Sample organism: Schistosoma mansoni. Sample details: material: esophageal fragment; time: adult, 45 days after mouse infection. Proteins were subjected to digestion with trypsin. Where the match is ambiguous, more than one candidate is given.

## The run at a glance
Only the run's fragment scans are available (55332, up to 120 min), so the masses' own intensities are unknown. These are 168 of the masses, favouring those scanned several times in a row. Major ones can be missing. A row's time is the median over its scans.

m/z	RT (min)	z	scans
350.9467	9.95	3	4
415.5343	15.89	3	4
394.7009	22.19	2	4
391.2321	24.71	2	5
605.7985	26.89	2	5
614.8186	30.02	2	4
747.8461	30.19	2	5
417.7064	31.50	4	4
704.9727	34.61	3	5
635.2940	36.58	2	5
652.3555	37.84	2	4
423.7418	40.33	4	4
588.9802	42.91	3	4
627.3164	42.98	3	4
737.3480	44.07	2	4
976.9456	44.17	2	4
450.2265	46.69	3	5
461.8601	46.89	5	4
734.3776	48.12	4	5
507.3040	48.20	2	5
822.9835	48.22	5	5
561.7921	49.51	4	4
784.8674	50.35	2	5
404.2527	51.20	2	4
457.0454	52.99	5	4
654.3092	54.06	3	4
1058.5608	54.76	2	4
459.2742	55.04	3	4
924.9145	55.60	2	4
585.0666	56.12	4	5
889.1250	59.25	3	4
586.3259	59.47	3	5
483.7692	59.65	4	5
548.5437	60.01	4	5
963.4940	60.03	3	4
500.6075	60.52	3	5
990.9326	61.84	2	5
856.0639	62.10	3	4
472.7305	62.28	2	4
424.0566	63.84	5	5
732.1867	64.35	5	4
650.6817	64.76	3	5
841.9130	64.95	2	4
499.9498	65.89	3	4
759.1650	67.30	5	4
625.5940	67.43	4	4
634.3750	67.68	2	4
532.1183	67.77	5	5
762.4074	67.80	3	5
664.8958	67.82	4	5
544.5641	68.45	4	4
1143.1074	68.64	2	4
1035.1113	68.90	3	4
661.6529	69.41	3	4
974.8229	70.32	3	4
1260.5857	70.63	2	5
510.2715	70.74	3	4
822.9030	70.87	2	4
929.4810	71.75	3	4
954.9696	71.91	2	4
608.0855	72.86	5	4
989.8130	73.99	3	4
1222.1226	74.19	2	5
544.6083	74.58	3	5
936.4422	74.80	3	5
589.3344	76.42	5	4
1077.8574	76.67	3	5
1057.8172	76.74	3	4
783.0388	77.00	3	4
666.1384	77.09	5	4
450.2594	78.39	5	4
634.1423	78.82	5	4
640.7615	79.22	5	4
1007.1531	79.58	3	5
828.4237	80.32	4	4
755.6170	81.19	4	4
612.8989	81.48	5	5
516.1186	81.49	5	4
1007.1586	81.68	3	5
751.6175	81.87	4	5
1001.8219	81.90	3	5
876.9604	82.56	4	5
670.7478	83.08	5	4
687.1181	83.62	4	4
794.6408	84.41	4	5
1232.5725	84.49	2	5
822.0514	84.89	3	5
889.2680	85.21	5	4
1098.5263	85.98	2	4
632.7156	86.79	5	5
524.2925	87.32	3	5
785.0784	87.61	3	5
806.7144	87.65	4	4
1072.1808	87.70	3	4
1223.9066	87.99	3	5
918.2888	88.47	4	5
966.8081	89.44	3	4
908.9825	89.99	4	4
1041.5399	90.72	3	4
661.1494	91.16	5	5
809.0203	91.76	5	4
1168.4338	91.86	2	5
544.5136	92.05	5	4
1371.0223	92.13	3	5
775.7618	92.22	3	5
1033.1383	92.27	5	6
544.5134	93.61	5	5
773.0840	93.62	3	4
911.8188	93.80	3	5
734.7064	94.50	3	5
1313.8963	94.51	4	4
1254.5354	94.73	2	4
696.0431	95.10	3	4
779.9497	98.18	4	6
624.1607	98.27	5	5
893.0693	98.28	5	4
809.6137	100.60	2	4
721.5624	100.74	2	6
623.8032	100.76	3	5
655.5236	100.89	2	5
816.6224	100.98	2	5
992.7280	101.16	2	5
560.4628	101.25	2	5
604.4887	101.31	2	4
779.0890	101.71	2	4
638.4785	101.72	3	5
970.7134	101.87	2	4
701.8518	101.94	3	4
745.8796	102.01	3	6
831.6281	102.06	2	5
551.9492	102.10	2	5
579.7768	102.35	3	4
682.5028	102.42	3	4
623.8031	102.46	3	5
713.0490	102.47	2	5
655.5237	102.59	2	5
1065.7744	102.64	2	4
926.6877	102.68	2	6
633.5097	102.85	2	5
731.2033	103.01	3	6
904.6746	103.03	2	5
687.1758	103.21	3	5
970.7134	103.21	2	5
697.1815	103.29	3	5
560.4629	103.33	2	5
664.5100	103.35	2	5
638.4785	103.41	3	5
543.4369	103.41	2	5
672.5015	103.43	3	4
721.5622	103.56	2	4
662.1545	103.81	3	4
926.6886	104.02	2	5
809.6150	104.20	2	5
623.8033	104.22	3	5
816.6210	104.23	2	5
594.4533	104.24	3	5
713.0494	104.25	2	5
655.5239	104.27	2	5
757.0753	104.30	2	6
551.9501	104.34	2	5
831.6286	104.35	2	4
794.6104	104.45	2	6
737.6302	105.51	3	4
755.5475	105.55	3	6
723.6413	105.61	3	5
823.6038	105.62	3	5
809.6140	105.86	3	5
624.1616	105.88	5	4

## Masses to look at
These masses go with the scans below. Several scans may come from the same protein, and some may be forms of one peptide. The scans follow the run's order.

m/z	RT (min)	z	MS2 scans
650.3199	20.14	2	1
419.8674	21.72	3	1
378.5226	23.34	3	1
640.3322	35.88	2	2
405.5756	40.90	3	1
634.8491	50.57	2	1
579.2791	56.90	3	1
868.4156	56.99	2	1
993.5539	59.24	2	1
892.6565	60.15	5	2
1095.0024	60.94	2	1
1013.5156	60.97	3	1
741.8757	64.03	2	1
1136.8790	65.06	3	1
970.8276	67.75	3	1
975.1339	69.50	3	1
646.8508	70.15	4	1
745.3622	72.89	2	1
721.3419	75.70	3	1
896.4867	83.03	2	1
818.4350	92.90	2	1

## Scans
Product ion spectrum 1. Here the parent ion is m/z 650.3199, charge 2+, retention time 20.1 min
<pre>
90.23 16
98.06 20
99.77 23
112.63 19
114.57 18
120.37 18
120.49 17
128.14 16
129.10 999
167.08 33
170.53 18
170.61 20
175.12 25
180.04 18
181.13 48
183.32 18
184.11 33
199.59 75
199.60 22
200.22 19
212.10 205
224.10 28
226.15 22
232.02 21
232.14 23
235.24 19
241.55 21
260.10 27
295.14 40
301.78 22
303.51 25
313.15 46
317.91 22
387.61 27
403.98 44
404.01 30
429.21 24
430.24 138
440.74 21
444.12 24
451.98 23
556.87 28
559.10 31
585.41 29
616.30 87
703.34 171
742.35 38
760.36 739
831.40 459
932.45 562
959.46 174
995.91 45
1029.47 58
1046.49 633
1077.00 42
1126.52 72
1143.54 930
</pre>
Ion assignments: no assignments
First choice: unassigned

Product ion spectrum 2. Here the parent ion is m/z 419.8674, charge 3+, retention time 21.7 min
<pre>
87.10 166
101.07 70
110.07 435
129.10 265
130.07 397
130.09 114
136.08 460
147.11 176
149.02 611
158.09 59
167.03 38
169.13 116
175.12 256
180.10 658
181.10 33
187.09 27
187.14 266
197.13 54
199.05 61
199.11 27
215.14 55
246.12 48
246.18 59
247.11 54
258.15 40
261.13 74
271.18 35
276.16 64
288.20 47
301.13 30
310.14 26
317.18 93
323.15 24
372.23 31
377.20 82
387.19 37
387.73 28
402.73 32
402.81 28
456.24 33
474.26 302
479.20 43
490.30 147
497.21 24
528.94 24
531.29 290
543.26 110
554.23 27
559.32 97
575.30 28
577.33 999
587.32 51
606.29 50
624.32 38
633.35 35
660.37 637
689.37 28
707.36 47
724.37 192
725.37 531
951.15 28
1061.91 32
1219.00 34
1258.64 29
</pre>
Ion assignments: 180.10 [y3-H2O^2], 110.07 [Imm-H], 474.26 [y4], 129.10 [y1-H2O], 147.11 [y1], 130.09 [y1-NH3], 377.20 [y3], 276.16 [y2], 158.09 [a2], 479.20 [b5-H2O], 258.15 [y2-H2O], 456.24 [y4-H2O], 575.30 [y5], 323.15 [b3], 497.21 [b5]
First choice: ANHSSWTPTEK, 0.99

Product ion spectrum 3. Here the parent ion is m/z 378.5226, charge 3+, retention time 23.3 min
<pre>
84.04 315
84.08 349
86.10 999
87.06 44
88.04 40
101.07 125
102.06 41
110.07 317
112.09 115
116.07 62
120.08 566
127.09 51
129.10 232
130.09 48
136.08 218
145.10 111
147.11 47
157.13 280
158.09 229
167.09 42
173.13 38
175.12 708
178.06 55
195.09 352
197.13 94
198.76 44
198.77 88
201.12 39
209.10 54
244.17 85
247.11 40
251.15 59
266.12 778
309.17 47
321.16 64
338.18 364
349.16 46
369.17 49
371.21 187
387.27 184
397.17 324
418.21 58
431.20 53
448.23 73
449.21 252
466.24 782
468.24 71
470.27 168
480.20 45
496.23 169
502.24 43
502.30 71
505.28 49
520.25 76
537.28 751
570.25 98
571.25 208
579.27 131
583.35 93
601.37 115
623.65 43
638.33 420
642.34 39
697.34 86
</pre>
Ion assignments: 466.24 [y3], 266.12 [b3], 537.28 [y4], 175.12 [y1], 638.33 [y5], 338.18 [y2], 195.09 [b2], 397.17 [b4], 110.07 [Imm-H], 84.04 [Imm-Q-NH3], 449.21 [y3-NH3], 158.09 [y1-NH3], 136.08 [Imm-Y], 496.23 [b5], 579.27 [b6-H2O], 101.07 [Imm-Q], 112.09 [Imm-R-NH3], 520.25 [y4-NH3], 448.23 [y3-H2O], 468.24 [a5], 321.16 [y2-NH3], 209.10 [int. HA], 369.17 [a4], 167.09 [a2], 201.12 [int. VT], 173.13 [int. VT-CO]
First choice: GHAMVTAQYR, 0.99

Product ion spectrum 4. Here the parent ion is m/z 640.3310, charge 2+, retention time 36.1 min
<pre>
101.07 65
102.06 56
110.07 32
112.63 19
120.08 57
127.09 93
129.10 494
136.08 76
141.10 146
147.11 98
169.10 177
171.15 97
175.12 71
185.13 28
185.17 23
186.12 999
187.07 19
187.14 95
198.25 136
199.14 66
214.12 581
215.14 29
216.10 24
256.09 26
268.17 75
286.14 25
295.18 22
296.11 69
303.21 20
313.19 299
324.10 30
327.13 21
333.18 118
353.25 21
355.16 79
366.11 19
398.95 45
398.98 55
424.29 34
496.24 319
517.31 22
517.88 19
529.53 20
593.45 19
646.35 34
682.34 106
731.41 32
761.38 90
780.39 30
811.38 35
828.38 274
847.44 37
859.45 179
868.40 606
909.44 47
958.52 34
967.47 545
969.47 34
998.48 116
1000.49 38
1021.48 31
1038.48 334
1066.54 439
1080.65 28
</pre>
Ion assignments: 186.12 [a2], 868.40 [y8], 214.12 [b2], 967.47 [y9], 129.10 [y1-H2O], 1066.54 [y10], 496.24 [y4], 313.19 [b3], 333.18 [y3], 682.34 [y6], 147.11 [y1], 171.15 [int. VV-CO], 136.08 [Imm-Y], 199.14 [int. VV], 102.06 [Imm-E], 811.38 [y7], 286.14 [int. VGE], 295.18 [b3-H2O], 187.07 [int. GE]
First choice: NVVVGESVYGEK, 0.99

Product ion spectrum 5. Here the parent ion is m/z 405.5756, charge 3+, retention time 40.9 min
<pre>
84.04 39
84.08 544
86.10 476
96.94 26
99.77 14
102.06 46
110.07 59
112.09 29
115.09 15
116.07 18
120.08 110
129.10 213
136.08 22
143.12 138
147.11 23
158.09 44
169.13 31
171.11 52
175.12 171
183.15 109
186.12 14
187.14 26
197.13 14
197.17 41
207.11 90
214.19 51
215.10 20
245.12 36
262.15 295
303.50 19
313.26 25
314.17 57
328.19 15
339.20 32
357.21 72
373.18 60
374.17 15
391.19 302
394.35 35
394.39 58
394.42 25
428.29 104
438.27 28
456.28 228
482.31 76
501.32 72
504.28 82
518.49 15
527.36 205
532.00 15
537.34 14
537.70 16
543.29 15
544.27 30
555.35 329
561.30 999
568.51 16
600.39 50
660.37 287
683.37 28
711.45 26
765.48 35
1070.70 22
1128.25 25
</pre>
Ion assignments: 561.30 [y5], 84.08 [Imm-K-NH3], 86.10 [Imm-L/I], 555.35 [b5], 391.19 [y3], 262.15 [y2], 660.37 [y6], 456.28 [b4], 527.36 [a5], 175.12 [y1], 143.12 [int. GL-CO], 428.29 [a4], 504.28 [y4], 357.21 [b3], 373.18 [y3-H2O], 314.17 [int. DVV], 171.11 [int. GL], 214.19 [a2], 102.06 [Imm-E], 158.09 [y1-NH3], 84.04 [Imm-E-H2O], 245.12 [y2-NH3], 339.20 [b3-H2O], 544.27 [y5-NH3], 112.09 [Imm-R-NH3], 438.27 [b4-H2O], 711.45 [b7], 215.10 [int. DV], 543.29 [y5-H2O], 374.17 [y3-NH3], 328.19 [int. IDV], 537.34 [b5-H2O]
First choice: KIDVVVGLESR, 0.99

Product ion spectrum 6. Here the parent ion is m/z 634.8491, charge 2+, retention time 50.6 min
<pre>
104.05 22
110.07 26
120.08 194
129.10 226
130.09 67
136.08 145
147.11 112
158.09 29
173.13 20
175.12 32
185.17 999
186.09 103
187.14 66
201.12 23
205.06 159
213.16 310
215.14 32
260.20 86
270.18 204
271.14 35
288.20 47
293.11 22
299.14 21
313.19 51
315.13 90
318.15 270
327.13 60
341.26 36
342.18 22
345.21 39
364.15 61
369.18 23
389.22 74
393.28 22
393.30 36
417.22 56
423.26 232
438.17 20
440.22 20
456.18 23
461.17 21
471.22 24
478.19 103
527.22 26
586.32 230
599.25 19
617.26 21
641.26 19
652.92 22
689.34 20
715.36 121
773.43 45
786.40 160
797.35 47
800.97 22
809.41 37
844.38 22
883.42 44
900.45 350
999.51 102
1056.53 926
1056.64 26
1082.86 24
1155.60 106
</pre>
Ion assignments: 185.17 [a2], 1056.53 [y9], 900.45 [y7], 213.16 [b2], 423.26 [y3], 586.32 [y4], 129.10 [y1-H2O], 270.18 [b3], 786.40 [y6], 136.08 [Imm-Y], 715.36 [y5], 147.11 [y1], 1155.60 [y10], 478.19 [int. NAEY], 186.09 [int. NA], 999.51 [y8], 315.13 [int. NAE], 260.20 [y2], 130.09 [y1-NH3], 364.15 [int. AEY], 327.13 [int. YY], 883.42 [y7-NH3], 271.14 [int. GVN], 158.09 [int. NA-CO], 527.22 [int. AEYY], 456.18 [int. EYY], 293.11 [int. EY], 342.18 [int. GVNA], 299.14 [int. YY-CO], 438.17 [int. EYY-H2O], 440.22 [int. YYL]
First choice: IVGVNAEYYLK, 0.99

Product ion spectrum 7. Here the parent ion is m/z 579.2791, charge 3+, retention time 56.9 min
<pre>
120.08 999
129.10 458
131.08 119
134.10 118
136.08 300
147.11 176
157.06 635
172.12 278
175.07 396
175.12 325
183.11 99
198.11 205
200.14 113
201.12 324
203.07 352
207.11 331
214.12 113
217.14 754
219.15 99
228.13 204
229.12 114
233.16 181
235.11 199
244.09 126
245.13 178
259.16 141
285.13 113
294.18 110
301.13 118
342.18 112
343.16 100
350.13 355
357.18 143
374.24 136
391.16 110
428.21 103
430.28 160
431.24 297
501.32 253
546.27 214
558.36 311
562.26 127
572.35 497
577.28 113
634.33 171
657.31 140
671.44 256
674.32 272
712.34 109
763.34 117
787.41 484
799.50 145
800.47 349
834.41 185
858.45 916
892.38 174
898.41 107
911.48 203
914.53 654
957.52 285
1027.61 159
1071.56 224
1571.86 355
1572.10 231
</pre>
Ion assignments: 120.08 [Imm-F], 858.45 [y7], 787.41 [y6], 129.10 [y1-H2O], 175.07 [a2], 350.13 [int. DSF], 203.07 [b2], 431.24 [y3], 957.52 [y8], 674.32 [y5], 1071.56 [y9], 546.27 [y4], 147.11 [y1], 357.18 [int. IQD], 294.18 [y2], 428.21 [int. AIQD], 343.16 [int. DLN]
First choice: SDSFDLNVAIQDHFK, 0.99
Looks chimeric with: HYYLADEATVAAAIAR (3+), giving 175.12 [y1], 301.13 [b2], 430.28 [y4], 501.32 [y5], 572.35 [y6], 577.28 [b4], 763.34 [b6], 892.38 [b7]

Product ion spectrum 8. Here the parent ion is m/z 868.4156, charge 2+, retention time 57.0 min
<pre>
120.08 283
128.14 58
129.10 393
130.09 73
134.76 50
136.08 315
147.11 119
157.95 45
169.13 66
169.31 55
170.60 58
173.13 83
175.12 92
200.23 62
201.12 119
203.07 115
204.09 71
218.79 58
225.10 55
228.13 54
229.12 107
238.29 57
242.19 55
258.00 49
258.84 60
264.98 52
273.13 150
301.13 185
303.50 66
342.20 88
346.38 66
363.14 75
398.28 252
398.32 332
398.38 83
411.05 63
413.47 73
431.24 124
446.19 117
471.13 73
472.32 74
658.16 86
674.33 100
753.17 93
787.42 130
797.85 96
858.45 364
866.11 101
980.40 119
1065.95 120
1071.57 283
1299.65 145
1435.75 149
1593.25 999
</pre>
Same neutral mass as scan 7, at another charge and at about the same time. The peaks in common include that scan's b2, y1, y3, y5, y6, y7 and y9.
Ion assignments: 129.10 [y1-H2O], 858.45 [y7], 120.08 [Imm-F], 1071.57 [y9], 1299.65 [y11], 787.42 [y6], 431.24 [y3], 147.11 [y1], 203.07 [b2], 674.33 [y5], 130.09 [y1-NH3]
First choice: SDSFDLNVAIQDHFK, 0.99

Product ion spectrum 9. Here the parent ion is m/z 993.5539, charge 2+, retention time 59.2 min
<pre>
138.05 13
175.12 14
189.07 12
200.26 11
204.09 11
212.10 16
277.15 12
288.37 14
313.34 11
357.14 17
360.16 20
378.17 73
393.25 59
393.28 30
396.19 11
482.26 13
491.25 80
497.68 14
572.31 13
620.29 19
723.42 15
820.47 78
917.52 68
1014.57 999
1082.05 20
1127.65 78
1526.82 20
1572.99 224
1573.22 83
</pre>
Ion assignments: 1014.57 [y10], 1127.65 [y11], 820.47 [y8], 917.52 [y9], 723.42 [y7], 175.12 [y1]
First choice: SLSSGLSGGLLPPPPPPAVSR, 0.90

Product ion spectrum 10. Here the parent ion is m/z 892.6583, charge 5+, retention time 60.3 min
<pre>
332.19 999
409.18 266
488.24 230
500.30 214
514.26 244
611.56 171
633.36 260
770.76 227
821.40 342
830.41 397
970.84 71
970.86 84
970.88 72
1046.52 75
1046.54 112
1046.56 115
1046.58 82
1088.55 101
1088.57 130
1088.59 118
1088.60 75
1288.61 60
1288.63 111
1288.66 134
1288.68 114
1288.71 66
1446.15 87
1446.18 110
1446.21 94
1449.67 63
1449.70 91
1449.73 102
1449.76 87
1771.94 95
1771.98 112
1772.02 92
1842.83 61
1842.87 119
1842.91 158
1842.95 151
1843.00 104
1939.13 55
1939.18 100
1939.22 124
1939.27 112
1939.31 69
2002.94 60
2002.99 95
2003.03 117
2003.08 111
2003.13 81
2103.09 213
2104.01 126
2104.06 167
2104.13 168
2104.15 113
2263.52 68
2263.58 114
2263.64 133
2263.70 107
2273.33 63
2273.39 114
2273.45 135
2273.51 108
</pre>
Ion assignments: no assignments
First choice: no reliable match

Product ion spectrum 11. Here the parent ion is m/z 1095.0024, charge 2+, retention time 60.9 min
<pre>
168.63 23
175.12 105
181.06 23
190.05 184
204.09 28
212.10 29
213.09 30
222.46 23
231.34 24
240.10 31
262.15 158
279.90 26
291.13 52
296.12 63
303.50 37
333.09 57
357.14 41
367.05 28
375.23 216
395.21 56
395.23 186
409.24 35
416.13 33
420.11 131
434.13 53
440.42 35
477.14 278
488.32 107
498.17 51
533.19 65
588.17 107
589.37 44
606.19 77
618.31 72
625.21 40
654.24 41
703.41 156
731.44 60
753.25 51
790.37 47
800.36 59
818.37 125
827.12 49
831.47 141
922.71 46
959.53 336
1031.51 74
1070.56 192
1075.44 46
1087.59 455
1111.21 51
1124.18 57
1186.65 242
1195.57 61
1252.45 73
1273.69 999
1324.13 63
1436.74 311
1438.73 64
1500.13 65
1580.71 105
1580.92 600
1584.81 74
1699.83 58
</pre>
Ion assignments: 1273.69 [y11], 1087.59 [y9], 959.53 [y8], 1436.74 [y12], 1186.65 [y10], 375.23 [y3], 1070.56 [y9-NH3], 262.15 [y2], 703.41 [y6], 831.47 [y7], 588.17 [b6-H2O], 488.32 [y4], 175.12 [y1], 606.19 [b6], 333.09 [int. C[+57.0215]GD], 434.13 [b4], 753.25 [b7], 589.37 [y5], 416.13 [b4-H2O]
First choice: [+42.0106]-SSGC[+57.0215]GDFYSVQQQNTLLSR, 0.99

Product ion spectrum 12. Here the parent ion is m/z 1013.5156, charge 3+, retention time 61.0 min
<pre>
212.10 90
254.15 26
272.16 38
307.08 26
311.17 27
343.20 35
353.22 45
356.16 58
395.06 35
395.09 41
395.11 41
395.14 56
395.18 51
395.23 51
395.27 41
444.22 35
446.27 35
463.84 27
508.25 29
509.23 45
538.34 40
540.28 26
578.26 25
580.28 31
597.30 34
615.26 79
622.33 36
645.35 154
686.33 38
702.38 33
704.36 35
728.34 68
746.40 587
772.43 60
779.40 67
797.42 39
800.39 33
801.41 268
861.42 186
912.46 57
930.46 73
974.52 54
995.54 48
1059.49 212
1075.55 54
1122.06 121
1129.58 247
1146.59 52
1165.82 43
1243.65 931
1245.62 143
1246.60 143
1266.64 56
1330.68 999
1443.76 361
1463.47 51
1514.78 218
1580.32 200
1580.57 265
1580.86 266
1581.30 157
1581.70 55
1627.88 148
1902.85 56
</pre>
Ion assignments: 1330.68 [y12], 1243.65 [y11], 746.40 [y6], 1443.76 [y13], 1129.58 [y10-NH3], 1514.78 [y14], 861.42 [y7], 645.35 [y5], 1627.88 [y15], 212.10 [int. PN], 615.26 [int. PNGSC[+57.0215]V], 779.40 [b9-H2O], 356.16 [int. GPNS], 974.52 [y8], 1075.55 [y9], 1146.59 [y10], 797.42 [b9], 272.16 [b3], 622.33 [y11^2], 444.22 [int. C[+57.0215]VLA], 311.17 [b4-H2O], 254.15 [b3-H2O], 540.28 [b6]
First choice: SLAGPNSGLPNGSC[+57.0215]VLAISPATLDTPMNRK, 0.90

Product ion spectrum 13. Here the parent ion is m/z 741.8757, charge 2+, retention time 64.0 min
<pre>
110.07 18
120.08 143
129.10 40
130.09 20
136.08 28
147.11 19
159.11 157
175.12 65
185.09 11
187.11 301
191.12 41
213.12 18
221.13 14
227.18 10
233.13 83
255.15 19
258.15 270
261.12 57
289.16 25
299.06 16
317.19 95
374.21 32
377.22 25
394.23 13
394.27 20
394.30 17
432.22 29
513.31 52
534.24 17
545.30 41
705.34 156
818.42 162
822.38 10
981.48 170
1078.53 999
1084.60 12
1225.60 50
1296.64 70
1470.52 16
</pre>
Ion assignments: 1078.53 [y9], 187.11 [b2], 258.15 [b3], 981.48 [y8], 818.42 [y7], 159.11 [a2], 705.34 [y6], 120.08 [Imm-F], 317.19 [y3], 233.13 [int. PY-CO], 1296.64 [y11], 175.12 [y1], 261.12 [int. PY], 1225.60 [y10], 545.30 [y5], 374.21 [int. PYL], 432.22 [y4], 136.08 [Imm-Y], 534.24 [int. PYLC[+57.0215]]
First choice: SVAFPYLC[+57.0215]IDAAR, 0.99

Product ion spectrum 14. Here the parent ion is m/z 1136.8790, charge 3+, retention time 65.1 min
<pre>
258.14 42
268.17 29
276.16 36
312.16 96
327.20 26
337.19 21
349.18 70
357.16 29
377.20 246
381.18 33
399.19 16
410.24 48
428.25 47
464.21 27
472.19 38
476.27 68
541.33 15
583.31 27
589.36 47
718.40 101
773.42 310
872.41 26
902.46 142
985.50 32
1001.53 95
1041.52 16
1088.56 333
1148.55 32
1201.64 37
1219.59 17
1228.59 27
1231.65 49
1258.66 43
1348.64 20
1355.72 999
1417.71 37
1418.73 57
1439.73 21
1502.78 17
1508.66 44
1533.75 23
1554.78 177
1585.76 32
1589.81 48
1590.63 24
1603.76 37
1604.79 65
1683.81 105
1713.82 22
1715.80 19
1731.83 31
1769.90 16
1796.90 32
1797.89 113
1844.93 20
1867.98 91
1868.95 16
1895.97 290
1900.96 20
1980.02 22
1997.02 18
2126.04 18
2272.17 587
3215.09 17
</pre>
Ion assignments: 1355.72 [y13], 1088.56 [y10], 773.42 [y7], 902.46 [y8], 312.16 [int. PVD], 1001.53 [y9], 349.18 [y3], 1589.81 [y15], 1508.66 [b13], 1258.66 [y12], 258.14 [int. GIS], 472.19 [int. C[+57.0215]PVD], 1201.64 [y11], 985.50 [b9], 1148.55 [b10], 357.16 [int. C[+57.0215]PV], 268.17 [int. PGI], 464.21 [y4], 583.31 [int. PGISVE], 872.41 [b8], 1348.64 [b12], 1900.96 [y18], 1219.59 [b11], 1502.78 [y14], 399.19 [int. PVDS]
First choice: LEDKNSGQLYAEC[+57.0215]PVDSFPGISVEPVIDSSR, 0.99
Looks chimeric with: LVNTLQADADRLEDELVTEK (2+), giving 276.16 [y2], 327.20 [b3], 377.20 [y3], 428.25 [b4], 476.27 [y4], 541.33 [b5], 589.36 [y5], 718.40 [y6], 1041.52 [b10], 1231.65 [y10], 1417.71 [y12], 1554.78 [b14], 1683.81 [b15], 1796.90 [b16], 1844.93 [y16], 1895.97 [b17], 1997.02 [b18]

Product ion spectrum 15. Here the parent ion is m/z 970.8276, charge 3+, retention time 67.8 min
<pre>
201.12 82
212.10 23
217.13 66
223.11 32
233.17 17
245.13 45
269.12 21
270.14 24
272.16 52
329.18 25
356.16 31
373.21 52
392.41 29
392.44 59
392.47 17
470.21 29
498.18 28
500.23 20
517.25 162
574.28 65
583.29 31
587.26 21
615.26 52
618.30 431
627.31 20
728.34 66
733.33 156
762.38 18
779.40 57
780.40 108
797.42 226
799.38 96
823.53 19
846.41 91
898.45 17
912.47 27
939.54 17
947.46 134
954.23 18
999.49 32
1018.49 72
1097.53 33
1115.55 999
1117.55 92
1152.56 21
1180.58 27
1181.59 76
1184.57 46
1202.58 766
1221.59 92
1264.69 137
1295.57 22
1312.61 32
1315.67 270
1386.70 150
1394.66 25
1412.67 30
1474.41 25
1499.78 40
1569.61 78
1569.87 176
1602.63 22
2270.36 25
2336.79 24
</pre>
Compared with scan 12, this peptide measures about 128.06 Da lighter. Recurring here: that scan's b3 and b9. Shifted by that mass: scan 12's y13 to 1315.67 (y12 here), y14 to 1386.70 (y13 here), y15 to 1499.78 (y14 here).
Ion assignments: 1115.55 [y10], 1202.58 [y11], 618.30 [y5], 1315.67 [y12], 797.42 [b9], 517.25 [y4], 733.33 [y6], 1386.70 [y13], 947.46 [y8], 780.40 [b9-NH3], 846.41 [y7], 201.12 [b2], 1018.49 [y9], 779.40 [b9-H2O], 615.26 [int. PNGSC[+57.0215]V], 272.16 [b3], 1184.57 [y11-H2O], 1499.78 [y14], 1312.61 [b14], 356.16 [int. GPNS], 329.18 [b4], 270.14 [int. PAT], 212.10 [int. PN], 1295.57 [b14-NH3], 269.12 [int. GPN], 1152.56 [b13], 500.23 [y4-NH3], 627.31 [b7]
First choice: SLAGPNSGLPNGSC[+57.0215]VLAISPATLDTPMNR, 0.90

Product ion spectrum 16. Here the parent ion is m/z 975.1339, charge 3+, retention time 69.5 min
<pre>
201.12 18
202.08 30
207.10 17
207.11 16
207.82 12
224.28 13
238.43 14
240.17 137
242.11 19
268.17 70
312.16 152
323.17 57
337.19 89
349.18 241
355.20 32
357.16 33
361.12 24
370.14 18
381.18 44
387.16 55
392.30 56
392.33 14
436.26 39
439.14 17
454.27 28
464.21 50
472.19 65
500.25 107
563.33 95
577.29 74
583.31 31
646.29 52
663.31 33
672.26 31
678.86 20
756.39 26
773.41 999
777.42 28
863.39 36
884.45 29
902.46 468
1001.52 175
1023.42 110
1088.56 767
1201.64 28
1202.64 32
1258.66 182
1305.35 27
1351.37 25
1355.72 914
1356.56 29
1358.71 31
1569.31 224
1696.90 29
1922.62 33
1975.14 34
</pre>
Relative to scan 14, the neutral mass is about 485.24 Da lighter. Recurring here: scan 14's y4, y7, y8, y9, y10, y11, y12 and y13. Shifted by that mass: that scan's b10 to 663.31 (b6 here), b12 to 863.39 (b8 here), b13 to 1023.42 (b9 here).
Ion assignments: 773.41 [y7], 1355.72 [y13], 1088.56 [y10], 902.46 [y8], 349.18 [y3], 1258.66 [y12], 1001.52 [y9], 312.16 [int. PVD], 1023.42 [b9], 500.25 [b5], 577.29 [y5], 268.17 [int. PGI], 472.19 [int. C[+57.0215]PVD], 387.16 [b4], 646.29 [b6-NH3], 464.21 [y4], 863.39 [b8], 663.31 [b6], 357.16 [int. C[+57.0215]PV], 355.20 [int. PGIS], 1202.64 [y11 M+1], 583.31 [int. PGISVE], 202.08 [b2], 884.45 [y8-H2O], 454.27 [int. PGISV], 1201.64 [y11], 756.39 [y7-NH3], 361.12 [int. AEC[+57.0215]], 370.14 [b4-NH3], 201.12 [int. IS]
First choice: NSGQLYAEC[+57.0215]PVDSFPGISVEPVIDSSR, 0.99

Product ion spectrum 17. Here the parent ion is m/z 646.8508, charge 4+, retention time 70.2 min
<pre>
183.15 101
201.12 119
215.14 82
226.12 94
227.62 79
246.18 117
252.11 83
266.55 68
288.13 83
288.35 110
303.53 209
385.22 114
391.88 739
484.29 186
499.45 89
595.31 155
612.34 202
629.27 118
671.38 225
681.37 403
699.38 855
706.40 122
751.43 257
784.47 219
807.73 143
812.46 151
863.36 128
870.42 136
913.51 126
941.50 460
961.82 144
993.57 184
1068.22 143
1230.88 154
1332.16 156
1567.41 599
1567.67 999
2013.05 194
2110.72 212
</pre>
Ion assignments: 699.38 [b6], 941.50 [b8], 681.37 [b6-H2O], 751.43 [y6], 671.38 [a6], 784.47 [a7], 612.34 [b5], 484.29 [b4], 993.57 [y8], 595.31 [b5-NH3], 812.46 [b7], 913.51 [a8], 246.18 [y2], 385.22 [b3]
First choice: LRDVQSLEWTSYLNKYLQTVK, 0.90

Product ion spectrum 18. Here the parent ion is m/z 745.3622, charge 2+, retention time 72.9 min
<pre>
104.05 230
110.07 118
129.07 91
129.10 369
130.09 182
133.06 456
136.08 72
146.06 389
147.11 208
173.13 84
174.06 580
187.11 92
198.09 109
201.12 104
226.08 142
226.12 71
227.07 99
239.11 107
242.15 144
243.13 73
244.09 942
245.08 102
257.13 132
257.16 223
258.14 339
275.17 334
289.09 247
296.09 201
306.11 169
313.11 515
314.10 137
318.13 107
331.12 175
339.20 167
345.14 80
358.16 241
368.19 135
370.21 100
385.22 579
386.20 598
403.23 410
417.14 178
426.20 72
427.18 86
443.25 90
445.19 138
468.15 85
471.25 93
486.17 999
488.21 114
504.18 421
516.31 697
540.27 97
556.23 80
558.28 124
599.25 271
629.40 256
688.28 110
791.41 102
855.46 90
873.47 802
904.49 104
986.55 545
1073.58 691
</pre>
Ion assignments: 486.17 [b4-H2O], 244.09 [int. DQ], 873.47 [y7], 516.31 [y4], 1073.58 [y9], 386.20 [y3-NH3], 174.06 [b1], 385.22 [y3-H2O], 986.55 [y8], 313.11 [int. DQS-H2O], 504.18 [b4], 403.23 [y3], 146.06 [a1], 129.10 [y1-H2O], 258.14 [y2-NH3], 275.17 [y2], 599.25 [b5-H2O], 629.40 [y5], 289.09 [b2], 358.16 [int. LED], 104.05 [Imm-M], 257.16 [y2-H2O], 147.11 [y1], 130.09 [y1-NH3], 417.14 [b3], 331.12 [int. DQS], 242.15 [int. IQ], 445.19 [int. SLED], 257.13 [int. QQ], 201.12 [int. SL], 245.08 [int. ED], 370.21 [int. IQQ], 227.07 [int. ED-H2O], 471.25 [int. LEDI], 855.46 [y7-H2O], 173.13 [int. SL-CO], 243.13 [int. LE]
First choice: [+42.0106]-MDQSLEDIIQQK, 0.99

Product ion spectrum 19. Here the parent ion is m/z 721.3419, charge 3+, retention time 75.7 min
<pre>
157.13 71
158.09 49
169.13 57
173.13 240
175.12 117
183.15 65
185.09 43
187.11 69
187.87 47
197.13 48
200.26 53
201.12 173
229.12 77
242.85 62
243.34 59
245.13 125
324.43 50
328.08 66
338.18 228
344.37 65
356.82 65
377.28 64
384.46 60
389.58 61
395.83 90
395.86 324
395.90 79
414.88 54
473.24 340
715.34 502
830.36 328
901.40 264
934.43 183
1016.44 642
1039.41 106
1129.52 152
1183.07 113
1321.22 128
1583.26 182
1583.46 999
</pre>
Ion assignments: 1016.44 [y8], 715.34 [y5], 473.24 [int. PFID], 830.36 [y6], 901.40 [y7], 173.13 [a2], 338.18 [y2], 934.43 [b8], 201.12 [b2], 1129.52 [y9], 245.13 [int. PF], 175.12 [y1], 229.12 [int. ID], 158.09 [y1-NH3]
First choice: TVTC[+57.0215]PFIDVIDADTFEYR, 0.99

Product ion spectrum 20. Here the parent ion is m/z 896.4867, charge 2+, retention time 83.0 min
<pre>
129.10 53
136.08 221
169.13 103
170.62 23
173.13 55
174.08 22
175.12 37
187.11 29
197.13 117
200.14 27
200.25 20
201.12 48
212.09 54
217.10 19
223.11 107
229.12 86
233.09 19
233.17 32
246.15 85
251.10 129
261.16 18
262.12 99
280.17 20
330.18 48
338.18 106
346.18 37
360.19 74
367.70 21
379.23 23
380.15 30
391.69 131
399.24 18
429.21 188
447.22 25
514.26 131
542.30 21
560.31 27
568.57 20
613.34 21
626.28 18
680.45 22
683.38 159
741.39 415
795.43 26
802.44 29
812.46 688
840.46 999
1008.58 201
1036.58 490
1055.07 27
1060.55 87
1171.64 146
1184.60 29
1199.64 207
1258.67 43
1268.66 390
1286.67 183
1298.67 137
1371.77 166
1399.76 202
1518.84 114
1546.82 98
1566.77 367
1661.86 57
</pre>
Ion assignments: 840.46 [b7], 812.46 [a7], 1036.58 [b9], 741.39 [b6], 1268.66 [b11-H2O], 136.08 [Imm-Y], 1199.64 [b10], 1399.76 [b12], 1008.58 [a9], 1286.67 [b11], 1371.77 [a12], 1171.64 [a10], 514.26 [b4], 251.10 [int. YS], 197.13 [int. VP], 1518.84 [a13], 223.11 [int. YS-CO], 169.13 [int. VP-CO], 262.12 [int. FN], 1546.82 [b13], 229.12 [y2-NH3], 246.15 [y2], 360.19 [int. PVY], 173.13 [int. SL-CO], 201.12 [int. SL], 1258.67 [a11], 233.17 [int. LF-CO], 560.31 [int. PVYSL], 447.22 [int. PVYS], 233.09 [int. YS-H2O], 261.16 [int. LF], 399.24 [b3]
First choice: RLEDLNVPVYSLFNI, 0.99

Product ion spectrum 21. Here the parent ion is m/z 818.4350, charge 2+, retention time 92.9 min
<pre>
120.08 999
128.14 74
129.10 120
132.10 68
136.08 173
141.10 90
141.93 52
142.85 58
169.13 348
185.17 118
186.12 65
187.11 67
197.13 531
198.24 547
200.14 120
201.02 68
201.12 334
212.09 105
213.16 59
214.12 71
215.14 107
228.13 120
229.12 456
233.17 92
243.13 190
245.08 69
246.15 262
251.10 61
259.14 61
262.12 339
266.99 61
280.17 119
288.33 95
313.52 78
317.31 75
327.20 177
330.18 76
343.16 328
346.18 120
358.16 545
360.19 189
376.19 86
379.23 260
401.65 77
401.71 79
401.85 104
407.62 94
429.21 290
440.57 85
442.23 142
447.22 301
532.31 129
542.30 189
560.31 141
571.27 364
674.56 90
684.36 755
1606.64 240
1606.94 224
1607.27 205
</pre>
Relative to scan 20, this peptide measures about 156.10 Da lighter. The peaks in common include that scan's y2. Shifted by that mass: that scan's b3 to 243.13 (b2 here), b4 to 358.16 (b3 here), b7 to 684.36 (b6 here).
Ion assignments: 120.08 [Imm-F], 684.36 [b6], 358.16 [b3], 229.12 [y2-NH3], 343.16 [int. DLN], 447.22 [int. PVYS], 246.15 [y2], 243.13 [b2], 360.19 [int. PVY], 327.20 [int. LNV], 136.08 [Imm-Y], 442.23 [int. DLNV], 560.31 [int. PVYSL], 228.13 [y2-H2O], 215.14 [a2], 376.19 [y3-NH3], 132.10 [y1]
First choice: LEDLNVPVYSLFNI, 0.90

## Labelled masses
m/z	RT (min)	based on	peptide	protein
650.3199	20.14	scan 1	unassigned	-
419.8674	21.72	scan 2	ANHSSWTPTEK	Dihydropteridine reductase (G4VCD7)
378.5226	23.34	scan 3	GHAMVTAQYR	rRNA 2'-O-methyltransferase fibrillarin (A0A3Q0KF71)
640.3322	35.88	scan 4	NVVVGESVYGEK	rRNA 2'-O-methyltransferase fibrillarin (A0A3Q0KF71)
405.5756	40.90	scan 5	KIDVVVGLESR	Adenine phosphoribosyltransferase (G4VQJ4)
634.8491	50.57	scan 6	IVGVNAEYYLK	rRNA 2'-O-methyltransferase fibrillarin (A0A3Q0KF71)
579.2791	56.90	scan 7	SDSFDLNVAIQDHFK	DUF1681 domain-containing protein (G4V5L5)
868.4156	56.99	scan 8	SDSFDLNVAIQDHFK	DUF1681 domain-containing protein (G4V5L5)
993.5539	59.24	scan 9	SLSSGLSGGLLPPPPPPAVSR	DUF1681 domain-containing protein (G4V5L5)
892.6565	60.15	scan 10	unassigned	-
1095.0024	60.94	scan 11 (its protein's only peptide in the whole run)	[+42.0106]-SSGC[+57.0215]GDFYSVQQQNTLLSR	Transmembrane protein 33 (G4VEZ9) (rests on one peptide)
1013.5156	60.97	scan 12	SLAGPNSGLPNGSC[+57.0215]VLAISPATLDTPMNRK	Dihydropteridine reductase (G4VCD7)
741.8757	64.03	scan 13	SVAFPYLC[+57.0215]IDAAR	Polypeptide N-acetylgalactosaminyltransferase (G4VQ97)
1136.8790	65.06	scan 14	LEDKNSGQLYAEC[+57.0215]PVDSFPGISVEPVIDSSR	DUF1681 domain-containing protein (G4V5L5)
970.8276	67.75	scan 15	SLAGPNSGLPNGSC[+57.0215]VLAISPATLDTPMNR	Dihydropteridine reductase (G4VCD7)
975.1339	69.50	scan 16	NSGQLYAEC[+57.0215]PVDSFPGISVEPVIDSSR	DUF1681 domain-containing protein (G4V5L5)
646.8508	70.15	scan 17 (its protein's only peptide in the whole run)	LRDVQSLEWTSYLNKYLQTVK	Cle7, putative (G4M0B9) (rests on one peptide)
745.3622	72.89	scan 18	[+42.0106]-MDQSLEDIIQQK	RNA and export factor binding protein, putative (A0A3Q0KBU1)
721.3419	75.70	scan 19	TVTC[+57.0215]PFIDVIDADTFEYR	Polypeptide N-acetylgalactosaminyltransferase (G4VQ97)
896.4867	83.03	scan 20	RLEDLNVPVYSLFNI	Adenine phosphoribosyltransferase (G4VQJ4)
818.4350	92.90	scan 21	LEDLNVPVYSLFNI	Adenine phosphoribosyltransferase (G4VQJ4)

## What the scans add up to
- Scans 2, 12 and 15: 3 peptides of Dihydropteridine reductase (G4VCD7). These scans cover residues 156-185 and 190-200 of its 236 residues.
- Scans 3, 4 and 6: 3 peptides of rRNA 2'-O-methyltransferase fibrillarin (A0A3Q0KF71). These scans cover residues 117-128, 253-263 and 313-322 of its 331 residues.
- Scans 5, 20 and 21: 3 peptides of Adenine phosphoribosyltransferase (G4VQJ4). These scans cover residues 62-72 and 172-186 of its 186 residues.
- Scans 7, 8, 9, 14 and 16: 4 peptides of DUF1681 domain-containing protein (G4V5L5). These scans cover residues 56-86, 110-124 and 177-197 of its 253 residues.
- Scans 13 and 19: 2 peptides of Polypeptide N-acetylgalactosaminyltransferase (G4VQ97). These scans cover residues 181-198 and 386-398 of its 526 residues.